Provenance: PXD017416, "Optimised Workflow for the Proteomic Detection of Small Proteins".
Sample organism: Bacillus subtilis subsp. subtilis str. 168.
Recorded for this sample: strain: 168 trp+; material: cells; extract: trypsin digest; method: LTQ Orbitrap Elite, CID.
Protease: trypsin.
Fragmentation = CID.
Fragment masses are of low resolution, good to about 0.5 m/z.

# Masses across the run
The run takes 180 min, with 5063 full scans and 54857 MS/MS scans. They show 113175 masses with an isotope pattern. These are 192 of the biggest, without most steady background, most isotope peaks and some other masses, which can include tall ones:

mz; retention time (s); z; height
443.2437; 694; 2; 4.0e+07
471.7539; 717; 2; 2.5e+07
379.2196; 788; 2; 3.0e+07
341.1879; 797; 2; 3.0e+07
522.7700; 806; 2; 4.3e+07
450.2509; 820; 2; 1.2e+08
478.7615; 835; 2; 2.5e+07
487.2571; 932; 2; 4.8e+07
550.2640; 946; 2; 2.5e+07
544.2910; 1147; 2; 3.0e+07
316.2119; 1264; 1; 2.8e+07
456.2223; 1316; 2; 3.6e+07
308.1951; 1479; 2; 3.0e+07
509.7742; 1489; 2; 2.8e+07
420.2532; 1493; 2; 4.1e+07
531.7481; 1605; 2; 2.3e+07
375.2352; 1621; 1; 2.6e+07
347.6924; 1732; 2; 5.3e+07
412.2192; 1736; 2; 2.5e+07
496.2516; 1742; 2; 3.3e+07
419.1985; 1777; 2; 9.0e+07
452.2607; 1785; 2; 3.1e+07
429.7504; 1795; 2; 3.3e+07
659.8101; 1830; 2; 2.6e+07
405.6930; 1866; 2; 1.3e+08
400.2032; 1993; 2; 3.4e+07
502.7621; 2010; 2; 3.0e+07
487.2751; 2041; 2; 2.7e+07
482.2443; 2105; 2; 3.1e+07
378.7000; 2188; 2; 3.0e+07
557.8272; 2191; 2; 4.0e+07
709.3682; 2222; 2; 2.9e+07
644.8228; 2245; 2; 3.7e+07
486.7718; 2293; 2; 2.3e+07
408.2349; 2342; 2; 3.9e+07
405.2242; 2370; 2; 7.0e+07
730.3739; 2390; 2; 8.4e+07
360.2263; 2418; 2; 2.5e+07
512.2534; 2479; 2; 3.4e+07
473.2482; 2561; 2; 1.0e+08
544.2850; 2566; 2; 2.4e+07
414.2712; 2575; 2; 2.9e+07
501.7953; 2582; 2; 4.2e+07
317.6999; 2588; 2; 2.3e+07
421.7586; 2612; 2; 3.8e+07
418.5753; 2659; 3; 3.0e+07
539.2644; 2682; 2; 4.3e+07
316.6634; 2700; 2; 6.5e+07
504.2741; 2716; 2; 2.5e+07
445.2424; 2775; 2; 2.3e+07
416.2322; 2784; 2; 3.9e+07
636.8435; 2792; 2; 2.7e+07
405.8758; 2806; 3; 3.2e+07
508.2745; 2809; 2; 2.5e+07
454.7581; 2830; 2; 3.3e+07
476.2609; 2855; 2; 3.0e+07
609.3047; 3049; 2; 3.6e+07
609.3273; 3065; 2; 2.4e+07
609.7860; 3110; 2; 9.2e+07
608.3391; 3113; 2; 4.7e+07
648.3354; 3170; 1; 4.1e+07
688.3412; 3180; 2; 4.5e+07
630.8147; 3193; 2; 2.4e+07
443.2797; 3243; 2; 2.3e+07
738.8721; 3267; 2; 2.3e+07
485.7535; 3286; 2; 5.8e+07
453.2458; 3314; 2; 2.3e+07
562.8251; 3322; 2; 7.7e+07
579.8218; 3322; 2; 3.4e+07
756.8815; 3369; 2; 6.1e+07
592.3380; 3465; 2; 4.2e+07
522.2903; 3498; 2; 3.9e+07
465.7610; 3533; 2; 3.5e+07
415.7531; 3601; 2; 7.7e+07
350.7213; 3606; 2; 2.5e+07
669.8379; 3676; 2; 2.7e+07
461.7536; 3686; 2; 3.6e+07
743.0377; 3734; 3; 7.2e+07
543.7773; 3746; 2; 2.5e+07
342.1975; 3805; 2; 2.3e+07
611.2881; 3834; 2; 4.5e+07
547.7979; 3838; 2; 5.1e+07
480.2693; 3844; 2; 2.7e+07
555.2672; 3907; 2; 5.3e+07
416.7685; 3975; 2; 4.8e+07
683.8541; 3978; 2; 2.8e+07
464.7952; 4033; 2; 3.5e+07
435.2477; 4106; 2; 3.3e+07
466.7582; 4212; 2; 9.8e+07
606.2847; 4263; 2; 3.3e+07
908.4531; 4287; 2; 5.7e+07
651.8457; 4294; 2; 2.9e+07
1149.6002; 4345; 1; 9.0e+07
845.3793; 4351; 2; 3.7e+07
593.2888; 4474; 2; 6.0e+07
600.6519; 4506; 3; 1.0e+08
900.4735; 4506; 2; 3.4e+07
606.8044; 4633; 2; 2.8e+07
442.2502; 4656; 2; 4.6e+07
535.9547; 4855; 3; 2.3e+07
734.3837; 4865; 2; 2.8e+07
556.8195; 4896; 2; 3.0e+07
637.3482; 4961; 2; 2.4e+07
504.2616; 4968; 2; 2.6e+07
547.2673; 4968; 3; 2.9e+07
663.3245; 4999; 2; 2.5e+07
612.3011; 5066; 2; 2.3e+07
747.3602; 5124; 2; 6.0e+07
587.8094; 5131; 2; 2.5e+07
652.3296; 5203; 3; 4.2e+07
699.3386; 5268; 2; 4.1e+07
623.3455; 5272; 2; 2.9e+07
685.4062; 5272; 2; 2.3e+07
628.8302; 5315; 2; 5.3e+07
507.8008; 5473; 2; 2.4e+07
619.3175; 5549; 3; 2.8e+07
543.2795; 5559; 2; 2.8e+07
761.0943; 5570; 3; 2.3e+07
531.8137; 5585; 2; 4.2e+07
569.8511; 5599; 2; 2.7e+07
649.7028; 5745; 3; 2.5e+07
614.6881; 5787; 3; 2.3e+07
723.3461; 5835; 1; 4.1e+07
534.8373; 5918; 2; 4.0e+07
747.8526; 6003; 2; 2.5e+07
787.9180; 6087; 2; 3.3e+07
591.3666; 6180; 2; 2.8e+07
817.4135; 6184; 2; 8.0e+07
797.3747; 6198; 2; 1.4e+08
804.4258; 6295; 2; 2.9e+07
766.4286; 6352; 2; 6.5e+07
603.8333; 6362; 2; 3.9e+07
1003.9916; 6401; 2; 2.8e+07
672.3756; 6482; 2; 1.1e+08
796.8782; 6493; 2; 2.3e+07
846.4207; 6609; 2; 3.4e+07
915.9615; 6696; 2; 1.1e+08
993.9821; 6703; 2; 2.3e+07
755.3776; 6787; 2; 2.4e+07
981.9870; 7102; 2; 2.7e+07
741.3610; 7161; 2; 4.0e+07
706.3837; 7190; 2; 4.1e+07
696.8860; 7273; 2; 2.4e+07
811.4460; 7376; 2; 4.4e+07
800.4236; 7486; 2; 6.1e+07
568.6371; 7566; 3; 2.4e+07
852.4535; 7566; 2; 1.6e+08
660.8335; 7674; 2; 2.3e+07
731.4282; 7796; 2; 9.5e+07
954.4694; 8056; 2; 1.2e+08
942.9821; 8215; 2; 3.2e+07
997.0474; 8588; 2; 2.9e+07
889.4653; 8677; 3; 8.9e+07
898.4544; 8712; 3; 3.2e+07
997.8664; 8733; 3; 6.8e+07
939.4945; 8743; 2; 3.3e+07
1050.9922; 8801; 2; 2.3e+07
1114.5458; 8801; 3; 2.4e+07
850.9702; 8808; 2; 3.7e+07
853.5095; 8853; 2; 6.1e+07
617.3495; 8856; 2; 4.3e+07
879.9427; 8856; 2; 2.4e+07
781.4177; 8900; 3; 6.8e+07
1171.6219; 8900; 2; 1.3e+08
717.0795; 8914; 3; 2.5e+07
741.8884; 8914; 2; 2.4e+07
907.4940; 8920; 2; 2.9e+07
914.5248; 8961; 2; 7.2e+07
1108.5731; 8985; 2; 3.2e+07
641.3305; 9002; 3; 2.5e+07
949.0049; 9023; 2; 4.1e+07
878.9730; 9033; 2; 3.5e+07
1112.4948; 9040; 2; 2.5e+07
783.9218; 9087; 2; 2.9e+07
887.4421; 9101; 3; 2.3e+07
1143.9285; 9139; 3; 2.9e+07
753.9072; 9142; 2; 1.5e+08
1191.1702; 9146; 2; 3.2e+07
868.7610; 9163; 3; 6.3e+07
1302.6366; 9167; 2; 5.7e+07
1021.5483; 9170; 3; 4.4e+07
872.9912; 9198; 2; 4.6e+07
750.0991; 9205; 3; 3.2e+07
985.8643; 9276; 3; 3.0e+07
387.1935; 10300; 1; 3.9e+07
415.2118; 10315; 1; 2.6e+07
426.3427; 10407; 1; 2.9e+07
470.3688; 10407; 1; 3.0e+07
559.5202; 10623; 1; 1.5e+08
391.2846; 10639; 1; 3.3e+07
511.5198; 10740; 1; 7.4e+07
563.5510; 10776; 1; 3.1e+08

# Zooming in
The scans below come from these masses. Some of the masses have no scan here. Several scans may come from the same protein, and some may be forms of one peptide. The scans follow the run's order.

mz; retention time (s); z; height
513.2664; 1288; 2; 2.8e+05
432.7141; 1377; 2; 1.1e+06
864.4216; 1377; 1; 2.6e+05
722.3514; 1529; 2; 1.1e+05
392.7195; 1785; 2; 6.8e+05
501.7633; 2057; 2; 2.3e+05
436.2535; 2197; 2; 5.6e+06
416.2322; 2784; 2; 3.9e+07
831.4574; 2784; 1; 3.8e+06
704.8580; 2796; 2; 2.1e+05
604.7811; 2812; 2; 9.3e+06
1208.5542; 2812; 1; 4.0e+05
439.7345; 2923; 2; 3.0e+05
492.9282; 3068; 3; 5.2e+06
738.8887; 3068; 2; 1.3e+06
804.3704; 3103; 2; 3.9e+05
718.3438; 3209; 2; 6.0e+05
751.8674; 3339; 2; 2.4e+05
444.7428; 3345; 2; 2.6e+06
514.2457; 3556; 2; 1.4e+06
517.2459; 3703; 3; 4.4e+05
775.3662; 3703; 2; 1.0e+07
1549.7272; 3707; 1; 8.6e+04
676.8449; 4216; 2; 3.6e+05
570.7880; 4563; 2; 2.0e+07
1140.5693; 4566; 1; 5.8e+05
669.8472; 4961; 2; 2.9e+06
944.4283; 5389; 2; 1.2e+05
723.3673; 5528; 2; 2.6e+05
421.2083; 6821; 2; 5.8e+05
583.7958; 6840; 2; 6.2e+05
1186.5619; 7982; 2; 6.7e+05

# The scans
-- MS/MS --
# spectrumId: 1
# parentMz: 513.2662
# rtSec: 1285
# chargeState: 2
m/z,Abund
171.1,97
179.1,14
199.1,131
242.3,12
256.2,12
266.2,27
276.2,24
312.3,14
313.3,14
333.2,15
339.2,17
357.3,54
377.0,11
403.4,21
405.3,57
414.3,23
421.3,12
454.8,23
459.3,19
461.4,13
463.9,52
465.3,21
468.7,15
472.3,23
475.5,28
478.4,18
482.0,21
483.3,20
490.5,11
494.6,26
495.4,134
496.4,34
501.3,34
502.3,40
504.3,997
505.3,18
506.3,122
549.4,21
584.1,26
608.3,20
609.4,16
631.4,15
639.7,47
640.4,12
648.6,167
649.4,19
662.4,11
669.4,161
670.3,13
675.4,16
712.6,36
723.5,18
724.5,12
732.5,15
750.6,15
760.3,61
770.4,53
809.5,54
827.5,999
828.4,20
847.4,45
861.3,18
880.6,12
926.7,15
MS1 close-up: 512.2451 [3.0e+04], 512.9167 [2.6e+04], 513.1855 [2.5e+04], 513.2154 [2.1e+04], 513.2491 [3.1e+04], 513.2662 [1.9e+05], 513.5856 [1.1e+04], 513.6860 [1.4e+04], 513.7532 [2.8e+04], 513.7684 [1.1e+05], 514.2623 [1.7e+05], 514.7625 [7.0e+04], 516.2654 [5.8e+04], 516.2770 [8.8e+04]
Peak assignments: y2 +TR 276.2, y3 +E 405.3, y4 +T 506.3, y5 +Y 669.4, y6 +T 770.4, y7 +G 827.5, y7++ 414.3, y8++ +V 463.9, b2 +VV 199.1, b4 +GT 357.3, y7-H2O 809.5, b5-H2O 502.3, a2 171.1, p-H2O++ 504.3, y5 M+1 670.3, y7 M+1 828.4
Proposed peptides: {"VVGTYTETR": "99%"}
From: Ribonuclease R (rnr, O32231)

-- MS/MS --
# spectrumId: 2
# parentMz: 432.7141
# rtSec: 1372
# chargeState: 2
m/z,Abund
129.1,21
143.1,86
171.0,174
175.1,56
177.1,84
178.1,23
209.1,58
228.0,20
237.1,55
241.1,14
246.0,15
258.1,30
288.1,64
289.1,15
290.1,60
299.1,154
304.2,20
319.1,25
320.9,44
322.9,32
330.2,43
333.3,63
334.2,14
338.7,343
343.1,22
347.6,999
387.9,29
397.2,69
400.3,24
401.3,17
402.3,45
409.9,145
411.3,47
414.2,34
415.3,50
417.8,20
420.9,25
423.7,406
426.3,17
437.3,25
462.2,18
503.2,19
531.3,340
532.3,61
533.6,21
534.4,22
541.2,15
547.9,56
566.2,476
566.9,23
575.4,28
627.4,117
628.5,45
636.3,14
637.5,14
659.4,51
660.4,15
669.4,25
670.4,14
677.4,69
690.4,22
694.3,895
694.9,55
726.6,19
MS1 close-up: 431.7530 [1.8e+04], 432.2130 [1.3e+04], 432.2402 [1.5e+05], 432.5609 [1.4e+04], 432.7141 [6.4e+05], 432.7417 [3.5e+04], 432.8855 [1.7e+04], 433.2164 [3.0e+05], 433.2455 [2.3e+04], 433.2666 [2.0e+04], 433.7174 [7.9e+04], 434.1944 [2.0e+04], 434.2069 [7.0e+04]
Peak assignments: y1 +R 175.1, y2 +D 290.1, y3 +F 437.3, y4 +E 566.2, y5 +Q 694.3, y5++ 347.6, y6++ +V 397.2, b2 +AV 171.0, b3 +Q 299.1, b6 +EFD 690.4, y5-H2O++ 338.7, a2 143.1, p-H2O++ 423.7
Proposed peptides: {"AVQEFDR": "99%"}
From: Small ribosomal subunit protein bS6 (rpsF, P21468)

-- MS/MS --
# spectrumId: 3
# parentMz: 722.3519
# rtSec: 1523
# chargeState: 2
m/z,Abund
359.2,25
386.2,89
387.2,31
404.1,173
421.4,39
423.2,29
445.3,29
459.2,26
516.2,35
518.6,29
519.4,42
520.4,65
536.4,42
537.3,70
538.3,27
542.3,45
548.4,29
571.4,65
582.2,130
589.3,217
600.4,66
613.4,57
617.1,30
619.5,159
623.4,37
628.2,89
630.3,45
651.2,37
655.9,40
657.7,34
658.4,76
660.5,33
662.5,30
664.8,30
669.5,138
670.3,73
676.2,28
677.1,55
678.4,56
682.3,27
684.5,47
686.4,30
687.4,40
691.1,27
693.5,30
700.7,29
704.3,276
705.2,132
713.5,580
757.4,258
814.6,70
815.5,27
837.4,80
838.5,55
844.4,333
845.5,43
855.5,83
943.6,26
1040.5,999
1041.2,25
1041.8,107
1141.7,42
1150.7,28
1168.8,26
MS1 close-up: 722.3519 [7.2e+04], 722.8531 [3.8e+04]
Peak assignments: y5 589.3, y6 +A 660.5, y7 +P 757.4, y8 +S 844.4, y10 +PV 1040.5, y12++ +NT 628.2, b4 404.1, b6 +PV 600.4, b7 +S 687.4, b9 +PA 855.5, y12-H2O++ 619.5, b4-H2O 386.2, b6-H2O 582.2, b7-H2O 669.5, b9-H2O 837.4, p-H2O++ 713.5, y8 M+1 845.5
Proposed peptides: {"STNTPVSPAPSEEK": "99%"}
From: Ribonuclease R (rnr, O32231)

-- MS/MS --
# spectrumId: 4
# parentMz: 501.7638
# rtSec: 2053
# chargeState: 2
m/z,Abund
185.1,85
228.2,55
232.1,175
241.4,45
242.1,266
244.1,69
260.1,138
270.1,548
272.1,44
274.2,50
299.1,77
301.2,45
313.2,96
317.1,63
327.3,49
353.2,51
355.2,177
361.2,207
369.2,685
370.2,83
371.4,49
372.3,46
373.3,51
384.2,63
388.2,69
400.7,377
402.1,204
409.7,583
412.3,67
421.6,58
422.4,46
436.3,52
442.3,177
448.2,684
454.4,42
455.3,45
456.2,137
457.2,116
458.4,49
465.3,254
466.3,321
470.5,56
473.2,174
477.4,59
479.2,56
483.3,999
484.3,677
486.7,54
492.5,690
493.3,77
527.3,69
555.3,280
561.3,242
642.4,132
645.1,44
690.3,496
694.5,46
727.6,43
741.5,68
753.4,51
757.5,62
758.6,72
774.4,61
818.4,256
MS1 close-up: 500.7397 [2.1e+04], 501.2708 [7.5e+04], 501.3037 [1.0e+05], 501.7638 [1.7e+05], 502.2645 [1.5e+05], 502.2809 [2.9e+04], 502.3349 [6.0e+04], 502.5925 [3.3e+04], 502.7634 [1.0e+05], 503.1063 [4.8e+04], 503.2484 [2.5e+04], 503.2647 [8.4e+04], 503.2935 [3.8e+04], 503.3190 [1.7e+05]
Peak assignments: y2 +GR 232.1, y3 +E 361.2, y4 +S 448.2, y5 +L 561.3, y6 +E 690.3, y7 +Q 818.4, y7++ 409.7, y8++ +L 466.3, b2 +AL 185.1, b3 +Q 313.2, b4 +E 442.3, b5 +L 555.3, b6 +S 642.4, b7-H2O 753.4, a5 527.3, p-H2O++ 492.5
Proposed peptides: {"ALQELSEGR": "99%"}
From: Uncharacterized ABC transporter ATP-binding protein YwjA (ywjA, P45861)

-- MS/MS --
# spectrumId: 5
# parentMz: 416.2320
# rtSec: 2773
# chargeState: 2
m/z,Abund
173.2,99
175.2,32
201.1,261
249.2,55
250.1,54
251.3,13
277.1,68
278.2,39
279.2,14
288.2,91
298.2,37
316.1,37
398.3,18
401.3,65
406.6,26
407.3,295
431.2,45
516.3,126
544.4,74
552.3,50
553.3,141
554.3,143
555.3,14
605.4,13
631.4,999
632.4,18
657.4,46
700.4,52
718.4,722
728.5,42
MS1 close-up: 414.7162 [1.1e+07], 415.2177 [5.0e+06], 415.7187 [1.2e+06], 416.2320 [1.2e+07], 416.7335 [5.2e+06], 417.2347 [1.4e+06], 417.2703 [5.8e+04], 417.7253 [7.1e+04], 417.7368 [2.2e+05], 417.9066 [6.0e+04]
Peak assignments: y1 +R 175.2, y3 +II 401.3, y4 +D 516.3, y5 +D 631.4, y6 +S 718.4, b2 +IS 201.1, b3 +D 316.1, b4 +D 431.2, b5 +I 544.4, b6 +I 657.4, y6-H2O 700.4, b3-H2O 298.2, a2 173.2, y2 or a3 288.2, p-H2O++ 407.3, y5 M+1 632.4
Proposed peptides: {"ISDDIIR": "99%"}
From: Small ribosomal subunit protein bS6 (rpsF, P21468)

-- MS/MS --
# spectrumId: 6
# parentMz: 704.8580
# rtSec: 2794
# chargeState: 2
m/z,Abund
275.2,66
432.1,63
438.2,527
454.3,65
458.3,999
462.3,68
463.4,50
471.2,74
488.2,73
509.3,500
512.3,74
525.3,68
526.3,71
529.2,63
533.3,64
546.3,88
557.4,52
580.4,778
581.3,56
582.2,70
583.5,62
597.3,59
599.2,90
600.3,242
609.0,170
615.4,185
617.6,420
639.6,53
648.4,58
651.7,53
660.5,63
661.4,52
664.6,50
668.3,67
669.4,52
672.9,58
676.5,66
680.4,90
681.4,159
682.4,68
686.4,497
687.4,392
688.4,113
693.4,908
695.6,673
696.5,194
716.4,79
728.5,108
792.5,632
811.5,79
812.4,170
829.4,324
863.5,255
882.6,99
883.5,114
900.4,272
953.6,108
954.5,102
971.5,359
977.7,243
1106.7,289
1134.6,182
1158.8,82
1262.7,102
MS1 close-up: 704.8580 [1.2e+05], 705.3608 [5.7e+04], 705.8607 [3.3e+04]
Peak assignments: y3 +YQK 438.2, y4 +A 509.3, y5 +A 580.4, y6 +I 693.4, y7 +V 792.5, y8 +A 863.5, y9 +N 977.7, y10 +E 1106.7, b4 432.1, b5 +N 546.3, b7 +AV 716.4, b8 +I 829.4, b9 +A 900.4, b10 +A 971.5, b11 +Y 1134.6, b12 +Q 1262.7, y6-NH3 676.5, y11-H2O++ 609.0, b5-NH3 529.2, b6-H2O 599.2, b6-NH3 600.3, b8-H2O 811.5, b8-NH3 812.4, b9-H2O 882.6, b9-NH3 883.5, b10-H2O 953.6, p-H2O++ 695.6, y5 M+1 581.3
Proposed peptides: {"SSQENAVIAAYQK": "99%"}
From: Uncharacterized protein YlbL (ylbL, O34470)

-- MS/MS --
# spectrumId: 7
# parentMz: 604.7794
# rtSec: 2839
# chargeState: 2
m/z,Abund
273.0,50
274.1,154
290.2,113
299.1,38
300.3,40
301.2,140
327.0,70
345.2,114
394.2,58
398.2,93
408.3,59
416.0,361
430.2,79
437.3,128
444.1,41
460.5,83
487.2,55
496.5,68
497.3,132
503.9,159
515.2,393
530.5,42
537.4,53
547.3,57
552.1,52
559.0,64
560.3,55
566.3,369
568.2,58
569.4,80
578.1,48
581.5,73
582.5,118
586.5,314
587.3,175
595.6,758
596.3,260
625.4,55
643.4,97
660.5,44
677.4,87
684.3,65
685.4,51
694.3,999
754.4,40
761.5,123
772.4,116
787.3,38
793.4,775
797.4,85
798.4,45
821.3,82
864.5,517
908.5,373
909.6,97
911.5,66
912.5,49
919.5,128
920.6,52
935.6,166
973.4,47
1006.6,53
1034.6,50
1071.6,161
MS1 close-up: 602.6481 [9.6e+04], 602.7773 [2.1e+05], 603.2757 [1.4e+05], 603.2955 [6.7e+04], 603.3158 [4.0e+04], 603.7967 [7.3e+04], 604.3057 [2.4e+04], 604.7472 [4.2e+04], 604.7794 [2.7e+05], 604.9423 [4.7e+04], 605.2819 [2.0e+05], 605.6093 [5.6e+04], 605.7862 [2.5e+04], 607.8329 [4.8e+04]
Against scan 2, this peptide measures about 344.13 Da heavier. Shared peaks include that scan's y2, y3, y4 and y5. Moved by the same mass: scan 2's b2 to 515.2 (b6 here), b3 to 643.4 (b7 here), b6 to 1034.6 (b10 here).
Peak assignments: y2 +DR 290.2, y3 +F 437.3, y4 +E 566.3, y5 +Q 694.3, y6 +V 793.4, y7 +A 864.5, y8 +A 935.6, y9 +A 1006.6, y9++ 503.9, b3 +SDA 274.1, b4 +A 345.2, b6 +AV 515.2, b7 +Q 643.4, b8 +E 772.4, b9 +F 919.5, b10 +D 1034.6, b5-H2O 398.2, b6-H2O 497.3, b7-H2O 625.4, b8-H2O 754.4, p-H2O++ 595.6, b9 M+1 920.6
Proposed peptides: {"SDAAAVQEFDR": "99%"}
From: Small ribosomal subunit protein bS6 (rpsF, P21468)

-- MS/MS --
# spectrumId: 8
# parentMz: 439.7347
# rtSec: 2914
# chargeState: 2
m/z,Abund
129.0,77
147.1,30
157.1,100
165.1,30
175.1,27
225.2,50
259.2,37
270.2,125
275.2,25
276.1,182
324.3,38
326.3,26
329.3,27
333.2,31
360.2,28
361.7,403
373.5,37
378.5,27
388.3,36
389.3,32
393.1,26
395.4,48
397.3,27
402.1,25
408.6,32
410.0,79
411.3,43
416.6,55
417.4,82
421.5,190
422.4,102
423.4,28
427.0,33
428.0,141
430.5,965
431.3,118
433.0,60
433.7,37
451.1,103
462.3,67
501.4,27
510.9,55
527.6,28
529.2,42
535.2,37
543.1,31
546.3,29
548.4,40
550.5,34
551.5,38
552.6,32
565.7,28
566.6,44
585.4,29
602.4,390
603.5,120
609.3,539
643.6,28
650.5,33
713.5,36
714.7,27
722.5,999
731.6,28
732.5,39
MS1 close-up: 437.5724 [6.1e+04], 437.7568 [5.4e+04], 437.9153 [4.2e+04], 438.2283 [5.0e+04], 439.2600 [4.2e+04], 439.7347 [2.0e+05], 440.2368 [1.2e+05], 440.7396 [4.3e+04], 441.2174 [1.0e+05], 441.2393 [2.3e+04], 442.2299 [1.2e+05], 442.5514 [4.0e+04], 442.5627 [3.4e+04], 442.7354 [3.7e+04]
Peak assignments: y1 +K 147.1, y2 +E 276.1, y3 +G 333.2, y4 +E 462.3, y5 +F 609.3, y6 +L 722.5, y6++ 361.7, b2 +GV 157.1, b3 +L 270.2, b4 +F 417.4, b5 +E 546.3, b7 +GE 732.5, y2-NH3 259.2, b6-H2O 585.4, p-H2O++ 430.5
Proposed peptides: {"GVLFEGEK": "99%"}
From: Sigma-w pathway protein YsdB (ysdB, P94520)

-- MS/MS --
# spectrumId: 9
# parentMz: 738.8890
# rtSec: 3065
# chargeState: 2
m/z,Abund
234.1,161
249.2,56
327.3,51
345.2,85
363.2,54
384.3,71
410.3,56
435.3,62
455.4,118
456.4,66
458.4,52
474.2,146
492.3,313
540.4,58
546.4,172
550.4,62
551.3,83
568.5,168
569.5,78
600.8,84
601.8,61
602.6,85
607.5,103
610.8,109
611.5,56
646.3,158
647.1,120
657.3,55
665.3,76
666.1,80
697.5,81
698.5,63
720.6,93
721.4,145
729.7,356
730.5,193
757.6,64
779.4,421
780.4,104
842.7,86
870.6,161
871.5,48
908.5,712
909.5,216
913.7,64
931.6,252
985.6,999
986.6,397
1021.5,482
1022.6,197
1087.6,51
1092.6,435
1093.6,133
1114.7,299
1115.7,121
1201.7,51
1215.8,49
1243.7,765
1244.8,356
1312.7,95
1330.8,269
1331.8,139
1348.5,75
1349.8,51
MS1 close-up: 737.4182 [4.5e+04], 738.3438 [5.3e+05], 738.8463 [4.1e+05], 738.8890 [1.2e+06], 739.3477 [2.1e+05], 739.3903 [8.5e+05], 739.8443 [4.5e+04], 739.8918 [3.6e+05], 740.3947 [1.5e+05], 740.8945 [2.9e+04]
Peak assignments: y2 +SK 234.1, y3 +E 363.2, y4 +E 492.3, y5 +D 607.5, y6 +I 720.6, y8 +PN 931.6, y9 +R 1087.6, y10++ +I 600.8, b4 546.4, b6 +PN 757.6, b7 +I 870.6, b8 +D 985.6, b9 +E 1114.7, b10 +E 1243.7, b11 +S 1330.8, b11++ 666.1, y3-H2O 345.2, y4-H2O 474.2, b11-H2O 1312.7, a2 249.2, a10 1215.8, p-H2O++ 729.7, b7 M+1 871.5, b8 M+1 986.6, b9 M+1 1115.7, b10 M+1 1244.8, b11 M+1 1331.8
Proposed peptides: {"YIIRPNIDEESK": "99%"}
From: Small ribosomal subunit protein bS6 (rpsF, P21468)

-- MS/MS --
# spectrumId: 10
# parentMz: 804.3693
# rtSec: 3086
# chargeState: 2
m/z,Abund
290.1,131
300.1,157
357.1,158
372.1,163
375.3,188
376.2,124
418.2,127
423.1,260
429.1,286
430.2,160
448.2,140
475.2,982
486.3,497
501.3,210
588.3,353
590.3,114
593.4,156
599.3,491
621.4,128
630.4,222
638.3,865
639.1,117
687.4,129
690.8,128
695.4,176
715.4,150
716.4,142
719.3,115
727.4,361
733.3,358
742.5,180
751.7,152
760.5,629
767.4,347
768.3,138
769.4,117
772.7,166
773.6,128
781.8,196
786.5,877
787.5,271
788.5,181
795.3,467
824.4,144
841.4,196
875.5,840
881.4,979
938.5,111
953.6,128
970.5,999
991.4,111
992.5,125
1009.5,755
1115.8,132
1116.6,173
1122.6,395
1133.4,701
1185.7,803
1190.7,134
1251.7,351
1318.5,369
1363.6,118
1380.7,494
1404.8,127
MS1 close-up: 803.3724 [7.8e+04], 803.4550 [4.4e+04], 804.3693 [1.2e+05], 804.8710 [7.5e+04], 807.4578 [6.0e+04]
Peak assignments: -
Proposed peptides: unassigned

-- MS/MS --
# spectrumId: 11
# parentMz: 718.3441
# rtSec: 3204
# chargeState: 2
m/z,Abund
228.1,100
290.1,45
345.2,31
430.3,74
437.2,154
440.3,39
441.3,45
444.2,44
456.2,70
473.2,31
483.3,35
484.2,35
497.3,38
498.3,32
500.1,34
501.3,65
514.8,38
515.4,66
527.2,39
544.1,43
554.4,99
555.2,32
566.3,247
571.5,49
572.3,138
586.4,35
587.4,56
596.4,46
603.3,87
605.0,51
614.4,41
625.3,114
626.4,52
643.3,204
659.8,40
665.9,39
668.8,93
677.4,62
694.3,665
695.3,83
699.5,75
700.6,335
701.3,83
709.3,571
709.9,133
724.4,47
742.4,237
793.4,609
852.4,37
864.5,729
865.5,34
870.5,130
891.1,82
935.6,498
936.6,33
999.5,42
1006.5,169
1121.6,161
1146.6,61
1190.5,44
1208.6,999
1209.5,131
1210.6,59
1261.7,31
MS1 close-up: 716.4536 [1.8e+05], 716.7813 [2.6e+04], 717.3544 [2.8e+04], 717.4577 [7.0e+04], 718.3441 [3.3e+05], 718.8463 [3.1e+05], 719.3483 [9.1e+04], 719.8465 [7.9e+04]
Relative to scan 7, this peptide measures about 227.13 Da heavier. The peaks in common include that scan's y2, y3, y4, y5, y6, y7, y8 and y9. Shifted by that mass: scan 7's b3 to 501.3 (b5 here), b4 to 572.3 (b6 here), b6 to 742.4 (b8 here), b7 to 870.5 (b9 here), b8 to 999.5 (b10 here).
Peak assignments: y2 +DR 290.1, y3 +F 437.2, y4 +E 566.3, y5 +Q 694.3, y6 +V 793.4, y7 +A 864.5, y8 +A 935.6, y9 +A 1006.5, y10 +D 1121.6, y11 +S 1208.6, y12++ +Q 668.8, b2 +VQ 228.1, b4 +SD 430.3, b5 +A 501.3, b6 +A 572.3, b7 +A 643.3, b8 +V 742.4, b9 +Q 870.5, b10 +E 999.5, b11 +F 1146.6, y5-NH3 677.4, y11-H2O 1190.5, b5-H2O 483.3, b5-NH3 484.2, b6-H2O 554.4, b7-H2O 625.3, b8-H2O 724.4, b9-H2O 852.4, a5 473.2, p-H2O++ 709.3, y5 M+1 695.3, y7 M+1 865.5, y8 M+1 936.6, y11 M+1 1209.5
Proposed peptides: {"VQSDAAAVQEFDR": "99%"}
From: Small ribosomal subunit protein bS6 (rpsF, P21468)

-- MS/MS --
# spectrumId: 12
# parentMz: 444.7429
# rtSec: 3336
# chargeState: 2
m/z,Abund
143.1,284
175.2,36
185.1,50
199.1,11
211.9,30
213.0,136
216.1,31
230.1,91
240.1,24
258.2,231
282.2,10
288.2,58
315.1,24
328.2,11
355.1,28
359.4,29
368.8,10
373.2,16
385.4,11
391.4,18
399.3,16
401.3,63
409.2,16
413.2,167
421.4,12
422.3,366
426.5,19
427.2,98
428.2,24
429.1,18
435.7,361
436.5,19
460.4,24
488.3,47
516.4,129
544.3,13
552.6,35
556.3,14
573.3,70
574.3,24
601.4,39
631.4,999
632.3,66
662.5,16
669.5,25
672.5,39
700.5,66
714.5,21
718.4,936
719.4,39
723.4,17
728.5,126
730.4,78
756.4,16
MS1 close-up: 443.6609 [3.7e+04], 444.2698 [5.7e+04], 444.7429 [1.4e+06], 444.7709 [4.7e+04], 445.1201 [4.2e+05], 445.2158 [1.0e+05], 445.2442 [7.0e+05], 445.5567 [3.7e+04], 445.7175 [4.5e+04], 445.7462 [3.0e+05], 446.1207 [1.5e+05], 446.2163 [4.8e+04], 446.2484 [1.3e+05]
Against scan 5, the neutral mass is about 57.02 Da heavier. Shared peaks include that scan's y1, y3, y4, y5 and y6. Moved by the same mass: that scan's b2 to 258.2, b4 to 488.3, b5 to 601.4, b6 to 714.5.
Peak assignments: y1 +R 175.2, y2 +I 288.2, y3 +I 401.3, y4 +D 516.4, y5 +D 631.4, y6 +S 718.4, b2 +(+57.02)-IS 258.2, b4 +DD 488.3, b5 +I 601.4, b6 +I 714.5, b2-H2O 240.1, b3-H2O 355.1, a1 143.1, a2 230.1, a5 573.3, p-H2O++ 435.7, y5 M+1 632.3, y6 M+1 719.4
Proposed peptides: {"(+57.02)-ISDDIIR": "80%", "something unlisted": "20%"}
From: Small ribosomal subunit protein bS6 (rpsF, P21468), if the peptide is right

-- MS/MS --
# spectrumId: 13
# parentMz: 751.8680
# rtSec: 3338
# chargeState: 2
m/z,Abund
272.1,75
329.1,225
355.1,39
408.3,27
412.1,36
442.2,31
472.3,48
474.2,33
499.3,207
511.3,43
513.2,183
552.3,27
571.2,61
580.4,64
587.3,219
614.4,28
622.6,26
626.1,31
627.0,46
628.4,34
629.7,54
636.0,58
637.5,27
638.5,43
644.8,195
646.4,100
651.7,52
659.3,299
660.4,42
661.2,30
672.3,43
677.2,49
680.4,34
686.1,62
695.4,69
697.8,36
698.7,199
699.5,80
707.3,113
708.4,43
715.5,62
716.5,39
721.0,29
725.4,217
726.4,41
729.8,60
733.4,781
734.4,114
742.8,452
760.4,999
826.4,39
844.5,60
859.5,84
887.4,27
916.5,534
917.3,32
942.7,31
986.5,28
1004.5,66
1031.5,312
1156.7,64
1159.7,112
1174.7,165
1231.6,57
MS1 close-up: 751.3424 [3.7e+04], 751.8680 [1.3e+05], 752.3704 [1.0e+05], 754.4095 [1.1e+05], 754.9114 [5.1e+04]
Peak assignments: y2 +PR 272.1, y3 +G 329.1, y4 +L 442.2, y5 +G 499.3, y6 +C(+57.02) 659.3, y7 +T 760.4, y8 +V 859.5, y9 +G 916.5, y10 +D 1031.5, y11 +Q 1159.7, y11++ 580.4, y12++ +E 644.8, y13++ +T 695.4, b4 472.3, b5 +D 587.3, b8 +GVT 844.5, b9 +C(+57.02) 1004.5, b11 +GL 1174.7, b12 +G 1231.6, b7-H2O 725.4, b8-H2O 826.4, b9-H2O 986.5, b11-H2O 1156.7, p-H2O++ 742.8, y6 M+1 660.4, y9 M+1 917.3
Proposed peptides: {"LTEQDGVTC(+57.02)GLGPR": "99%"}
From: Ribosomal RNA small subunit methyltransferase E (rsmE, P54461)

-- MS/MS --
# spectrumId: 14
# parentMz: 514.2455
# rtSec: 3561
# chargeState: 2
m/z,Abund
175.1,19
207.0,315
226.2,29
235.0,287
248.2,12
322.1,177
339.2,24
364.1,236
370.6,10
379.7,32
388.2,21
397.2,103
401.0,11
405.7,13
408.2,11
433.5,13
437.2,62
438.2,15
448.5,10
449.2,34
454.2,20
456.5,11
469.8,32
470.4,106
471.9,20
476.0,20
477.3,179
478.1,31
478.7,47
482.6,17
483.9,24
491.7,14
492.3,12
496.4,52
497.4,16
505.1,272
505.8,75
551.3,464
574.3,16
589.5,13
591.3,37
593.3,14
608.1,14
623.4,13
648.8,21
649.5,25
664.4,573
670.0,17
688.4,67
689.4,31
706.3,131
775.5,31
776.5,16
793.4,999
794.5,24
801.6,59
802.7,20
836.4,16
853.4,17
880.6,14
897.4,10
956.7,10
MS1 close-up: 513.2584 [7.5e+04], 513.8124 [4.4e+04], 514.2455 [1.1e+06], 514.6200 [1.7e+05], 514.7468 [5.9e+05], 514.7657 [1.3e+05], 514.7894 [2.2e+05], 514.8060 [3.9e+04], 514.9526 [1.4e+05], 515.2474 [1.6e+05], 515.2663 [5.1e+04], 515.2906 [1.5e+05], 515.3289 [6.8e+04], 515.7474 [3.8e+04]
Peak assignments: y2 +FR 322.1, y3 +D 437.2, y4 +N 551.3, y5 +I 664.4, y6 +E 793.4, y6++ 397.2, y7++ +Y 478.7, b2 +AY 235.0, b3 +E 364.1, b4 +I 477.3, b5 +N 591.3, b6 +D 706.3, y6-H2O 775.5, y6-H2O++ 388.2, y7-H2O++ 469.8, b6-H2O 688.4, a2 207.0, a4 449.2, p-H2O++ 505.1, y3 M+1 438.2, b4 M+1 478.1, y6-H2O M+1 776.5, y6 M+1 794.5
Proposed peptides: {"AYEINDFR": "99%"}
From: Small ribosomal subunit protein bS6 (rpsF, P21468)

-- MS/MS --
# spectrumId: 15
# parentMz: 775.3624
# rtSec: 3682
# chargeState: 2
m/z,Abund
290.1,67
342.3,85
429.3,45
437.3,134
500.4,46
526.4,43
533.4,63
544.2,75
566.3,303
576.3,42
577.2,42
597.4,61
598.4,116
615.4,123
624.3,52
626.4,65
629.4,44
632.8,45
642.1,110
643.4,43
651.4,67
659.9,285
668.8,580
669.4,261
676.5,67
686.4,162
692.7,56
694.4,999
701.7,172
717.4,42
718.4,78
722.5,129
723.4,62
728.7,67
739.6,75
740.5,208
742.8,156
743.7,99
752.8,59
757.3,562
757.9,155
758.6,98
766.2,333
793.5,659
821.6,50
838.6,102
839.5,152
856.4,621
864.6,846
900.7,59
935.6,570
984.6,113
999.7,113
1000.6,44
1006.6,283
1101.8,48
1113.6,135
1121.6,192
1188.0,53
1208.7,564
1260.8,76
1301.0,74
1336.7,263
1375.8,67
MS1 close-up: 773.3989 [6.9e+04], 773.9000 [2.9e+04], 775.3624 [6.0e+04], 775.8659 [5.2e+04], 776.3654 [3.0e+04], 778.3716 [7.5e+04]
Compared with scan 11, this peptide measures about 114.04 Da heavier. Recurring here: scan 11's y5, y6, y7, y8, y9, y10, y11 and y12++. Moved by the same mass: scan 11's b2 to 342.3 (b3 here), b4 to 544.2 (b5 here), b5 to 615.4 (b6 here), b6 to 686.4 (b7 here), b7 to 757.3 (b8 here).
Peak assignments: y3 +FDR 437.3, y4 +E 566.3, y5 +Q 694.4, y6 +V 793.5, y7 +A 864.6, y8 +A 935.6, y9 +A 1006.6, y10 +D 1121.6, y11 +S 1208.7, y12 +Q 1336.7, y12++ 668.8, y13++ +V 718.4, b3 +NVQ 342.3, b4 +S 429.3, b5 +D 544.2, b6 +A 615.4, b7 +A 686.4, b8 +A 757.3, b9 +V 856.4, b10 +Q 984.6, b11 +E 1113.6, b12 +F 1260.8, b13 +D 1375.8, y5-H2O 676.5, y12-H2O++ 659.9, b5-H2O 526.4, b6-H2O 597.4, b6-NH3 598.4, b8-NH3 740.5, b9-H2O 838.6, b9-NH3 839.5, p-H2O++ 766.2
Proposed peptides: {"NVQSDAAAVQEFDR": "99%"}
From: Small ribosomal subunit protein bS6 (rpsF, P21468)

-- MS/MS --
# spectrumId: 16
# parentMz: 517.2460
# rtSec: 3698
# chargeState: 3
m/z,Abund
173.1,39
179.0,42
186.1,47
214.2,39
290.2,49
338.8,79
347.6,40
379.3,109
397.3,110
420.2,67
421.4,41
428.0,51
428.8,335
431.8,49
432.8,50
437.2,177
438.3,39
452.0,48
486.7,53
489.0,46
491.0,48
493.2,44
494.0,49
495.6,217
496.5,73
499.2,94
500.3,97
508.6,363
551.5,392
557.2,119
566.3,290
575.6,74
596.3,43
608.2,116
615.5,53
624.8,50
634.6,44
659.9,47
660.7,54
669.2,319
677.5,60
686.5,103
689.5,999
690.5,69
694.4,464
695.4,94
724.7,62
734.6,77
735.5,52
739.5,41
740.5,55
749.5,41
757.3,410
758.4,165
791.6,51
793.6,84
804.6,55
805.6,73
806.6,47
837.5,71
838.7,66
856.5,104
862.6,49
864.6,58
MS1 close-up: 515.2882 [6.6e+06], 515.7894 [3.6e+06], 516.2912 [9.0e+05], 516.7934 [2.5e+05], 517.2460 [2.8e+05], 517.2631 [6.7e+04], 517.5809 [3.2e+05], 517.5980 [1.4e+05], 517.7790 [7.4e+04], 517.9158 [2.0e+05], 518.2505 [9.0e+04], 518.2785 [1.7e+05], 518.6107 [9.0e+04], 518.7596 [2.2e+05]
Same neutral mass as scan 15, in a different charge state and at about the same time. Recurring here: that scan's b8, b9, y3, y4, y5, y6, y7 and y12++.
Peak assignments: y2 +DR 290.2, y3 +F 437.2, y4 +E 566.3, y5 +Q 694.4, y6 +V 793.6, y6++ 397.3, y7 +A 864.6, y7++ 432.8, y12++ 669.2, b2 +NV 214.2, b7 686.5, b8 +A 757.3, b8++ 379.3, b9 +V 856.5, b9++ 428.8, b11++ +QE 557.2, y3 M+1 438.3, y5 M+1 695.4, b8 M+1 758.4
Proposed peptides: {"NVQSDAAAVQEFDR": "99%"}
From: Small ribosomal subunit protein bS6 (rpsF, P21468)

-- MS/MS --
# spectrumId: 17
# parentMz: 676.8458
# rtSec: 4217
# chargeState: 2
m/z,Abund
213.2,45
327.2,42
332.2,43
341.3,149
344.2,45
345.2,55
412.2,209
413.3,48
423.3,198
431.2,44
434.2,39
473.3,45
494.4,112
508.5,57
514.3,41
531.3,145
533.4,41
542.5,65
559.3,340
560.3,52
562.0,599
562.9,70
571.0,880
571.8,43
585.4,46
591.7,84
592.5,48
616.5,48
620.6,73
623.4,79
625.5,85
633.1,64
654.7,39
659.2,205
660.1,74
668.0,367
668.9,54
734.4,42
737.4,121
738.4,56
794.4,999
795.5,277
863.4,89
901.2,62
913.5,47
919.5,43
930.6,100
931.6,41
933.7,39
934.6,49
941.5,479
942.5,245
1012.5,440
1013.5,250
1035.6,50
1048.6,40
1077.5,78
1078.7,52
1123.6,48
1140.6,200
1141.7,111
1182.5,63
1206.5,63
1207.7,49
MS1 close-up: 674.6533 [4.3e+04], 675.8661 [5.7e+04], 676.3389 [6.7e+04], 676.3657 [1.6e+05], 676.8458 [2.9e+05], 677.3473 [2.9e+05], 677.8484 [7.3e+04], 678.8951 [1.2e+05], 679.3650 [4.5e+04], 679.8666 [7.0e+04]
Peak assignments: y3 +FEK 423.3, y4 +A 494.4, y5 +E 623.4, y6 +N 737.4, y7 +G 794.4, y8 +F 941.5, y9 +A 1012.5, y10 +Q 1140.6, y10++ 571.0, b2 +LV 213.2, b3 +Q 341.3, b4 +A 412.2, b5 +F 559.3, b6 +G 616.5, b9 +NEA 930.6, b10 +F 1077.5, b11 +E 1206.5, y10-NH3 1123.6, y10-H2O++ 562.0, b5-NH3 542.5, b9-NH3 913.5, a5 531.3, p-H2O++ 668.0, b4 M+1 413.3, b5 M+1 560.3, y6 M+1 738.4, y7 M+1 795.5, b9 M+1 931.6, y8 M+1 942.5, y9 M+1 1013.5, y10 M+1 1141.7, b11 M+1 1207.7
Proposed peptides: {"LVQAFGNEAFEK": "99%"}
From: Uncharacterized ABC transporter ATP-binding protein YwjA (ywjA, P45861)

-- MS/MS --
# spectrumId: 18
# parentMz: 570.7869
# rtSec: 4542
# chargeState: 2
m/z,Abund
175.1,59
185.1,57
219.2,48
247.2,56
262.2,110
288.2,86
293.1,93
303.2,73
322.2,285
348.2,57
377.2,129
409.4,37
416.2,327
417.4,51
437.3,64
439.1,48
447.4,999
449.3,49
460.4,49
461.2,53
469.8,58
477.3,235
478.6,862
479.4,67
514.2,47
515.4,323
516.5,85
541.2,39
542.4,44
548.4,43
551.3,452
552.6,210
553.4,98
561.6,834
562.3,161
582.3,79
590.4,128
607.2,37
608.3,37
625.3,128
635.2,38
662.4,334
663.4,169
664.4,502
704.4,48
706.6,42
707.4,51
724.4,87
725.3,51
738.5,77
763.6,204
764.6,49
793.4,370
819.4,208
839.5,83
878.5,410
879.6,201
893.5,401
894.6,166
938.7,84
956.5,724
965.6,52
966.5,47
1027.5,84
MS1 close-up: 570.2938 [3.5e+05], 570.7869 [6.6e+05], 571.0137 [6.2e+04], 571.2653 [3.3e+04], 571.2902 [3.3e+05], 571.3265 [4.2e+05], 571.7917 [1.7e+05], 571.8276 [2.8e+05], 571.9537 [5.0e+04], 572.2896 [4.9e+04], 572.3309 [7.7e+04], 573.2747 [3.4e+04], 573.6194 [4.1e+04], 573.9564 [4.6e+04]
Against scan 14, the neutral mass is about 113.08 Da heavier. Shared peaks include scan 14's y2, y3, y4, y5, y6 and y7++. Shifted by that mass: scan 14's b2 to 348.2 (b3 here), b3 to 477.3 (b4 here), b4 to 590.4 (b5 here), b5 to 704.4 (b6 here), b6 to 819.4 (b7 here).
Peak assignments: y1 +R 175.1, y2 +F 322.2, y3 +D 437.3, y4 +N 551.3, y5 +I 664.4, y6 +E 793.4, y7 +Y 956.5, y7++ 478.6, y8 +A 1027.5, b2 +LA 185.1, b3 +Y 348.2, b4 +E 477.3, b5 +I 590.4, b6 +N 704.4, b7 +D 819.4, a4 449.3, p-H2O++ 561.6
Proposed peptides: {"LAYEINDFR": "99%"}
From: Small ribosomal subunit protein bS6 (rpsF, P21468)

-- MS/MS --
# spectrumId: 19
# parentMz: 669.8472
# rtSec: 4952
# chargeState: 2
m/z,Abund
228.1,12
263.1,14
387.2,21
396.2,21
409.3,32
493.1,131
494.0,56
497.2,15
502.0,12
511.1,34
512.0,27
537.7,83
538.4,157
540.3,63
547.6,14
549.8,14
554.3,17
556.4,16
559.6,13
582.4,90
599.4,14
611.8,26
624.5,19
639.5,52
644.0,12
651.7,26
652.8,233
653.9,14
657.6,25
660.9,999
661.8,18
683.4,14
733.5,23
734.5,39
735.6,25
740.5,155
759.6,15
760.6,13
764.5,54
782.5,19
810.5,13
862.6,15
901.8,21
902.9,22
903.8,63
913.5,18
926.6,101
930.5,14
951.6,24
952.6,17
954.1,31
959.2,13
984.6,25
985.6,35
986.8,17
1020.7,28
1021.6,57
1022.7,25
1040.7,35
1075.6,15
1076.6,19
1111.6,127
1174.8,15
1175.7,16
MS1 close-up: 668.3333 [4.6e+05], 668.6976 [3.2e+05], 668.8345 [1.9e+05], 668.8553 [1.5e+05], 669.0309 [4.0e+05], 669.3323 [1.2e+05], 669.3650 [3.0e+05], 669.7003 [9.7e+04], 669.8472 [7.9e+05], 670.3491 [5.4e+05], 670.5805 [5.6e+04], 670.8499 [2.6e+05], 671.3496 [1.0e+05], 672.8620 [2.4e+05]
Peak assignments: y3 +YVK 409.3, y4 +M 540.3, y5 +V 639.5, y6 +T 740.5, y7 +W 926.6, y8 +N 1040.7, y9 +A 1111.6, b5 599.4, b4-NH3 396.2, b5-NH3 582.4, p-H2O++ 660.9
Proposed peptides: {"QVANWTVMYVK": "99%"}
From: General stress protein 20U (dps, P80879)

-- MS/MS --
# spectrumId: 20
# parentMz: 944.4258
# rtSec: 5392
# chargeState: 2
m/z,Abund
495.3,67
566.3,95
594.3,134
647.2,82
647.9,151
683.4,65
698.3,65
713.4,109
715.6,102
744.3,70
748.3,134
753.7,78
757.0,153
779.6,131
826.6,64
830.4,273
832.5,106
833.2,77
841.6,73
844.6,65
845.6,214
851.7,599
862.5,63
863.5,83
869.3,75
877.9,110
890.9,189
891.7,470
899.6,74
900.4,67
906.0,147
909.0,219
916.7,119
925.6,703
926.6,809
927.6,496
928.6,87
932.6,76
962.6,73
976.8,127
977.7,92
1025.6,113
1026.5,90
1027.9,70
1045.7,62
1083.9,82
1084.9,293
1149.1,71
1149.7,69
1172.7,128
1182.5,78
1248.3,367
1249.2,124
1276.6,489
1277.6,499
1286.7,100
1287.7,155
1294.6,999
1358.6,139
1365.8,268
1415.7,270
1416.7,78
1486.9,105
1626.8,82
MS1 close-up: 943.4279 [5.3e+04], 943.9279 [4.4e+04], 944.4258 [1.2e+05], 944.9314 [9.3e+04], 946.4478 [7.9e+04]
Peak assignments: y6 713.4, y8 +GA 841.6, y12 1294.6, y12++ 647.9, y13 +A 1365.8, y13++ 683.4, y14++ +F 757.0, y15++ +F 830.4, b5 594.3, y12-NH3 1277.6, b13-H2O 1358.6, a5 566.3
Proposed peptides: {"DIFFAPNQNGASNSDYK": "65%", "something unlisted": "35%"}
From: Uncharacterized protein YlbL (ylbL, O34470), if the peptide is right

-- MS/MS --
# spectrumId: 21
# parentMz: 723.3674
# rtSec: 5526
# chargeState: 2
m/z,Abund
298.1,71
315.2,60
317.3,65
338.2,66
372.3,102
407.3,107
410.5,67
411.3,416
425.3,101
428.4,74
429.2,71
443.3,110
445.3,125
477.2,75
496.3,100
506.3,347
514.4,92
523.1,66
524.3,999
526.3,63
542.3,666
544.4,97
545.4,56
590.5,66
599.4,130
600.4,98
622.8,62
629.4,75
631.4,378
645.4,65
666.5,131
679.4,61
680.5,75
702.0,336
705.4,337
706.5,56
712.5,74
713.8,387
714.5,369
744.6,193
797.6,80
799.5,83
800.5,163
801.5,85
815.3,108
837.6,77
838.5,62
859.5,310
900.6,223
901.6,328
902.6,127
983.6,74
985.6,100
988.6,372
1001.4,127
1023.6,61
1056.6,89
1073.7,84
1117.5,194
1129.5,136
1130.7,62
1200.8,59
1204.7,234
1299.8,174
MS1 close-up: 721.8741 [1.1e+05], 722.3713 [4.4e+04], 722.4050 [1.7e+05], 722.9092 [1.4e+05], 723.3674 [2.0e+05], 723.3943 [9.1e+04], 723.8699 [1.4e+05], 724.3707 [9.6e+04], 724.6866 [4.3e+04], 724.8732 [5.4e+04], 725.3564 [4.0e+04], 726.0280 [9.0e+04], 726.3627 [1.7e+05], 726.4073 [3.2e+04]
Peak assignments: y3 +AVK 317.3, y4 +Q 445.3, y5 +W 631.4, y6 +I 744.6, y7 +D 859.5, y8 +E 988.6, y9 +E 1117.5, y10 +S 1204.7, b8 815.3, b9 +W 1001.4, b10 +Q 1129.5, b11 +A 1200.8, y4-NH3 428.4, y11-H2O++ 629.4, b9-H2O 983.6, p-H2O++ 714.5, b10 M+1 1130.7
Proposed peptides: {"LGASEEDIWQAVK": "99%"}
From: Uncharacterized ABC transporter ATP-binding protein YwjA (ywjA, P45861)

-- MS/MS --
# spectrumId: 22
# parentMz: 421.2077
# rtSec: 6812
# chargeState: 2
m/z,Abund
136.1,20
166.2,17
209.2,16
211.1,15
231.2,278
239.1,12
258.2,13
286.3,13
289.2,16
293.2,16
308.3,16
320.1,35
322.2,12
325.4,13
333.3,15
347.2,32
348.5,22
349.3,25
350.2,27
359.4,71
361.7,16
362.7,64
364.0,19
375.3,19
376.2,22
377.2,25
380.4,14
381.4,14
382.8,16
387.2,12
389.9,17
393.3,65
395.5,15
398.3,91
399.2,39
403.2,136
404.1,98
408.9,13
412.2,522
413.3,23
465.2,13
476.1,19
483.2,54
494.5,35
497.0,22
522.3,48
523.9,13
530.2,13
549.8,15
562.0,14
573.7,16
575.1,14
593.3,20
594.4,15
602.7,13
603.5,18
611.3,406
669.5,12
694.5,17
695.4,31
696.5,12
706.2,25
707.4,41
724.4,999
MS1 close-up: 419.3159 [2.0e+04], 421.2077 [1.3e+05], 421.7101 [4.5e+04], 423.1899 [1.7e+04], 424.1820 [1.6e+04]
Peak assignments: y2 +IV 231.2, y3 +Q 359.4, y4 +Y 522.3, b3 +DGF 320.1, b4 +Y 483.2, b5 +Q 611.3, b6 +I 724.4, b5-H2O 593.3, b6-NH3 707.4, p-H2O++ 412.2
Proposed peptides: {"DGFYQIV": "99%"}
From: Small ribosomal subunit protein bS6 (rpsF, P21468)

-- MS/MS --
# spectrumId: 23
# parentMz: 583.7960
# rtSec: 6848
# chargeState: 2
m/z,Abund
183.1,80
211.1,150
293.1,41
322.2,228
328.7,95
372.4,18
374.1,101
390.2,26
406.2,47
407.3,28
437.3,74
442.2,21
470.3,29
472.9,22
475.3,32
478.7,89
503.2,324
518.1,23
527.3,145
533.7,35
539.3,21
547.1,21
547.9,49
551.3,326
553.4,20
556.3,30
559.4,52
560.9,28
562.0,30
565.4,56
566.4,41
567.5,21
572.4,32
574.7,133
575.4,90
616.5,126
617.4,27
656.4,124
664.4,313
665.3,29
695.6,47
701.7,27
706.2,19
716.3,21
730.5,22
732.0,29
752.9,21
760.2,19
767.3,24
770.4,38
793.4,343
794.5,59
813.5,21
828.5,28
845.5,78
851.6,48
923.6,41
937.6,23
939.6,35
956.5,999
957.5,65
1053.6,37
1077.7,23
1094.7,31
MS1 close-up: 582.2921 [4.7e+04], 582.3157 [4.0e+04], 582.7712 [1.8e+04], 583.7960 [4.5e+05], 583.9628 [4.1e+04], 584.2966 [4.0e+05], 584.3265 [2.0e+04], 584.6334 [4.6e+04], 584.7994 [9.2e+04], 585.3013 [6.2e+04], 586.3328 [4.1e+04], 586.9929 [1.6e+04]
Peak assignments: -
Proposed peptides: unknown

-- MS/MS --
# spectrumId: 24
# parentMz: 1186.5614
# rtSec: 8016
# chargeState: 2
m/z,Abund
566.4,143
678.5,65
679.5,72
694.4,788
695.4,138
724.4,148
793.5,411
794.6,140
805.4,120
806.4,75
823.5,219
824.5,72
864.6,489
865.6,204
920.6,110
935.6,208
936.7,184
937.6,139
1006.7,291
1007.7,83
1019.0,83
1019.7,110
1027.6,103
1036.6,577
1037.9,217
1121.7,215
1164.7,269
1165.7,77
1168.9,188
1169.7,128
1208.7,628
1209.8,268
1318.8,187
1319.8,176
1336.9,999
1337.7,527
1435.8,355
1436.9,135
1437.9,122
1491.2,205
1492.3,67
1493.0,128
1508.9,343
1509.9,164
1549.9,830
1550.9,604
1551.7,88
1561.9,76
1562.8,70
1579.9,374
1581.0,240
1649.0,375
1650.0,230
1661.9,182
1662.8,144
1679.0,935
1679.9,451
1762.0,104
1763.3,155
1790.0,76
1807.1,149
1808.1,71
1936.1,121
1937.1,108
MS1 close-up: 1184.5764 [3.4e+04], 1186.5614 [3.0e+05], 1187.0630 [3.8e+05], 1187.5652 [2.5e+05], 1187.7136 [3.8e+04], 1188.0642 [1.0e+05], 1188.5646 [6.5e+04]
Compared with scan 16, this peptide measures about 822.39 Da heavier. Recurring here: that scan's y4, y5, y6 and y7. Shifted by that mass: that scan's b2 to 1036.6 (b9 here), b7 to 1508.9 (b14 here), b8 to 1579.9 (b15 here), b9 to 1679.0 (b16 here).
Peak assignments: y4 566.4, y5 +Q 694.4, y6 +V 793.5, y7 +A 864.6, y8 +A 935.6, y9 +A 1006.7, y10 +D 1121.7, y11 +S 1208.7, y12 +Q 1336.9, y13 +V 1435.8, y14 +N 1549.9, y15 +V 1649.0, y16 +I 1762.0, b6 724.4, b7 +V 823.5, b8 +N 937.6, b9 +V 1036.6, b10 +Q 1164.7, b13 +SDA 1437.9, b14 +A 1508.9, b15 +A 1579.9, b16 +V 1679.0, b17 +Q 1807.1, b18 +E 1936.1, y12-H2O 1318.8, b7-H2O 805.4, b8-NH3 920.6, b9-NH3 1019.7, b15-H2O 1561.9, b16-NH3 1661.9, b17-NH3 1790.0, y5 M+1 695.4, y6 M+1 794.6, b7 M+1 824.5, y7 M+1 865.6, y9 M+1 1007.7, b10 M+1 1165.7, y11 M+1 1209.8, y12-H2O M+1 1319.8, y12 M+1 1337.7, y13 M+1 1436.9, b14 M+1 1509.9, y14 M+1 1550.9, b15 M+1 1581.0, y15 M+1 1650.0, b16-NH3 M+1 1662.8, b16 M+1 1679.9, b17 M+1 1808.1, b18 M+1 1937.1
Proposed peptides: {"DGFYQIVNVQSDAAAVQEFDR": "99%"}
From: Small ribosomal subunit protein bS6 (rpsF, P21468)

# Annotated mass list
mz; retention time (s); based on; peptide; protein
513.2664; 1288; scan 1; VVGTYTETR; rnr
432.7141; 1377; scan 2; AVQEFDR; rpsF
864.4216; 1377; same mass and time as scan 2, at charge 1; AVQEFDR; rpsF
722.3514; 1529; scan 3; STNTPVSPAPSEEK; rnr
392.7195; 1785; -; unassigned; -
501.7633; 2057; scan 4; ALQELSEGR; ywjA
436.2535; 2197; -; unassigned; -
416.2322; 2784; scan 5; ISDDIIR; rpsF
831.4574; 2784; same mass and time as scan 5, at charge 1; ISDDIIR; rpsF
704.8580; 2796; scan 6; SSQENAVIAAYQK; ylbL
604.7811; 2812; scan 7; SDAAAVQEFDR; rpsF
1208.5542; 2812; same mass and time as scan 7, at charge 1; SDAAAVQEFDR; rpsF
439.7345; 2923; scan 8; GVLFEGEK; ysdB
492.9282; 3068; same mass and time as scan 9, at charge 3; YIIRPNIDEESK; rpsF
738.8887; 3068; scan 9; YIIRPNIDEESK; rpsF
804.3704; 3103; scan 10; unassigned; -
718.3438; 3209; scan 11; VQSDAAAVQEFDR; rpsF
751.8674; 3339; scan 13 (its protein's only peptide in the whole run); LTEQDGVTC(+57.02)GLGPR; rsmE (rests on one peptide)
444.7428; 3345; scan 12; (+57.02)-ISDDIIR (uncertain); rpsF, if the peptide is right
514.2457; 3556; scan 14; AYEINDFR; rpsF
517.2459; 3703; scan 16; NVQSDAAAVQEFDR; rpsF
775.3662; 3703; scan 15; NVQSDAAAVQEFDR; rpsF
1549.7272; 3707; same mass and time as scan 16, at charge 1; NVQSDAAAVQEFDR; rpsF
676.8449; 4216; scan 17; LVQAFGNEAFEK; ywjA
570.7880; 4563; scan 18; LAYEINDFR; rpsF
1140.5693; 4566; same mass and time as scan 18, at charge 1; LAYEINDFR; rpsF
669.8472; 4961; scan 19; QVANWTVMYVK; dps
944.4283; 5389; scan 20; DIFFAPNQNGASNSDYK (uncertain); ylbL, if the peptide is right
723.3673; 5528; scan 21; LGASEEDIWQAVK; ywjA
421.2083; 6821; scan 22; DGFYQIV; rpsF
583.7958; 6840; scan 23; unassigned; -
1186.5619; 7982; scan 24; DGFYQIVNVQSDAAAVQEFDR; rpsF

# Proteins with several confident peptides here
- Scans 1 and 3: 2 peptides of Ribonuclease R (rnr, O32231). These scans cover residues 140-148 and 738-751 of its 779 residues.
- Scans 2, 5, 7, 9, 11, 14, 15, 16, 18, 22 and 24: 10 peptides of Small ribosomal subunit protein bS6 (rpsF, P21468). These scans cover residues 8-19, 48-77 and 81-87 of its 95 residues. Scan 12 may belong here too.
- Scans 4, 17 and 21: 3 peptides of Uncharacterized ABC transporter ATP-binding protein YwjA (ywjA, P45861). These scans cover residues 205-216, 432-444 and 511-519 of its 575 residues.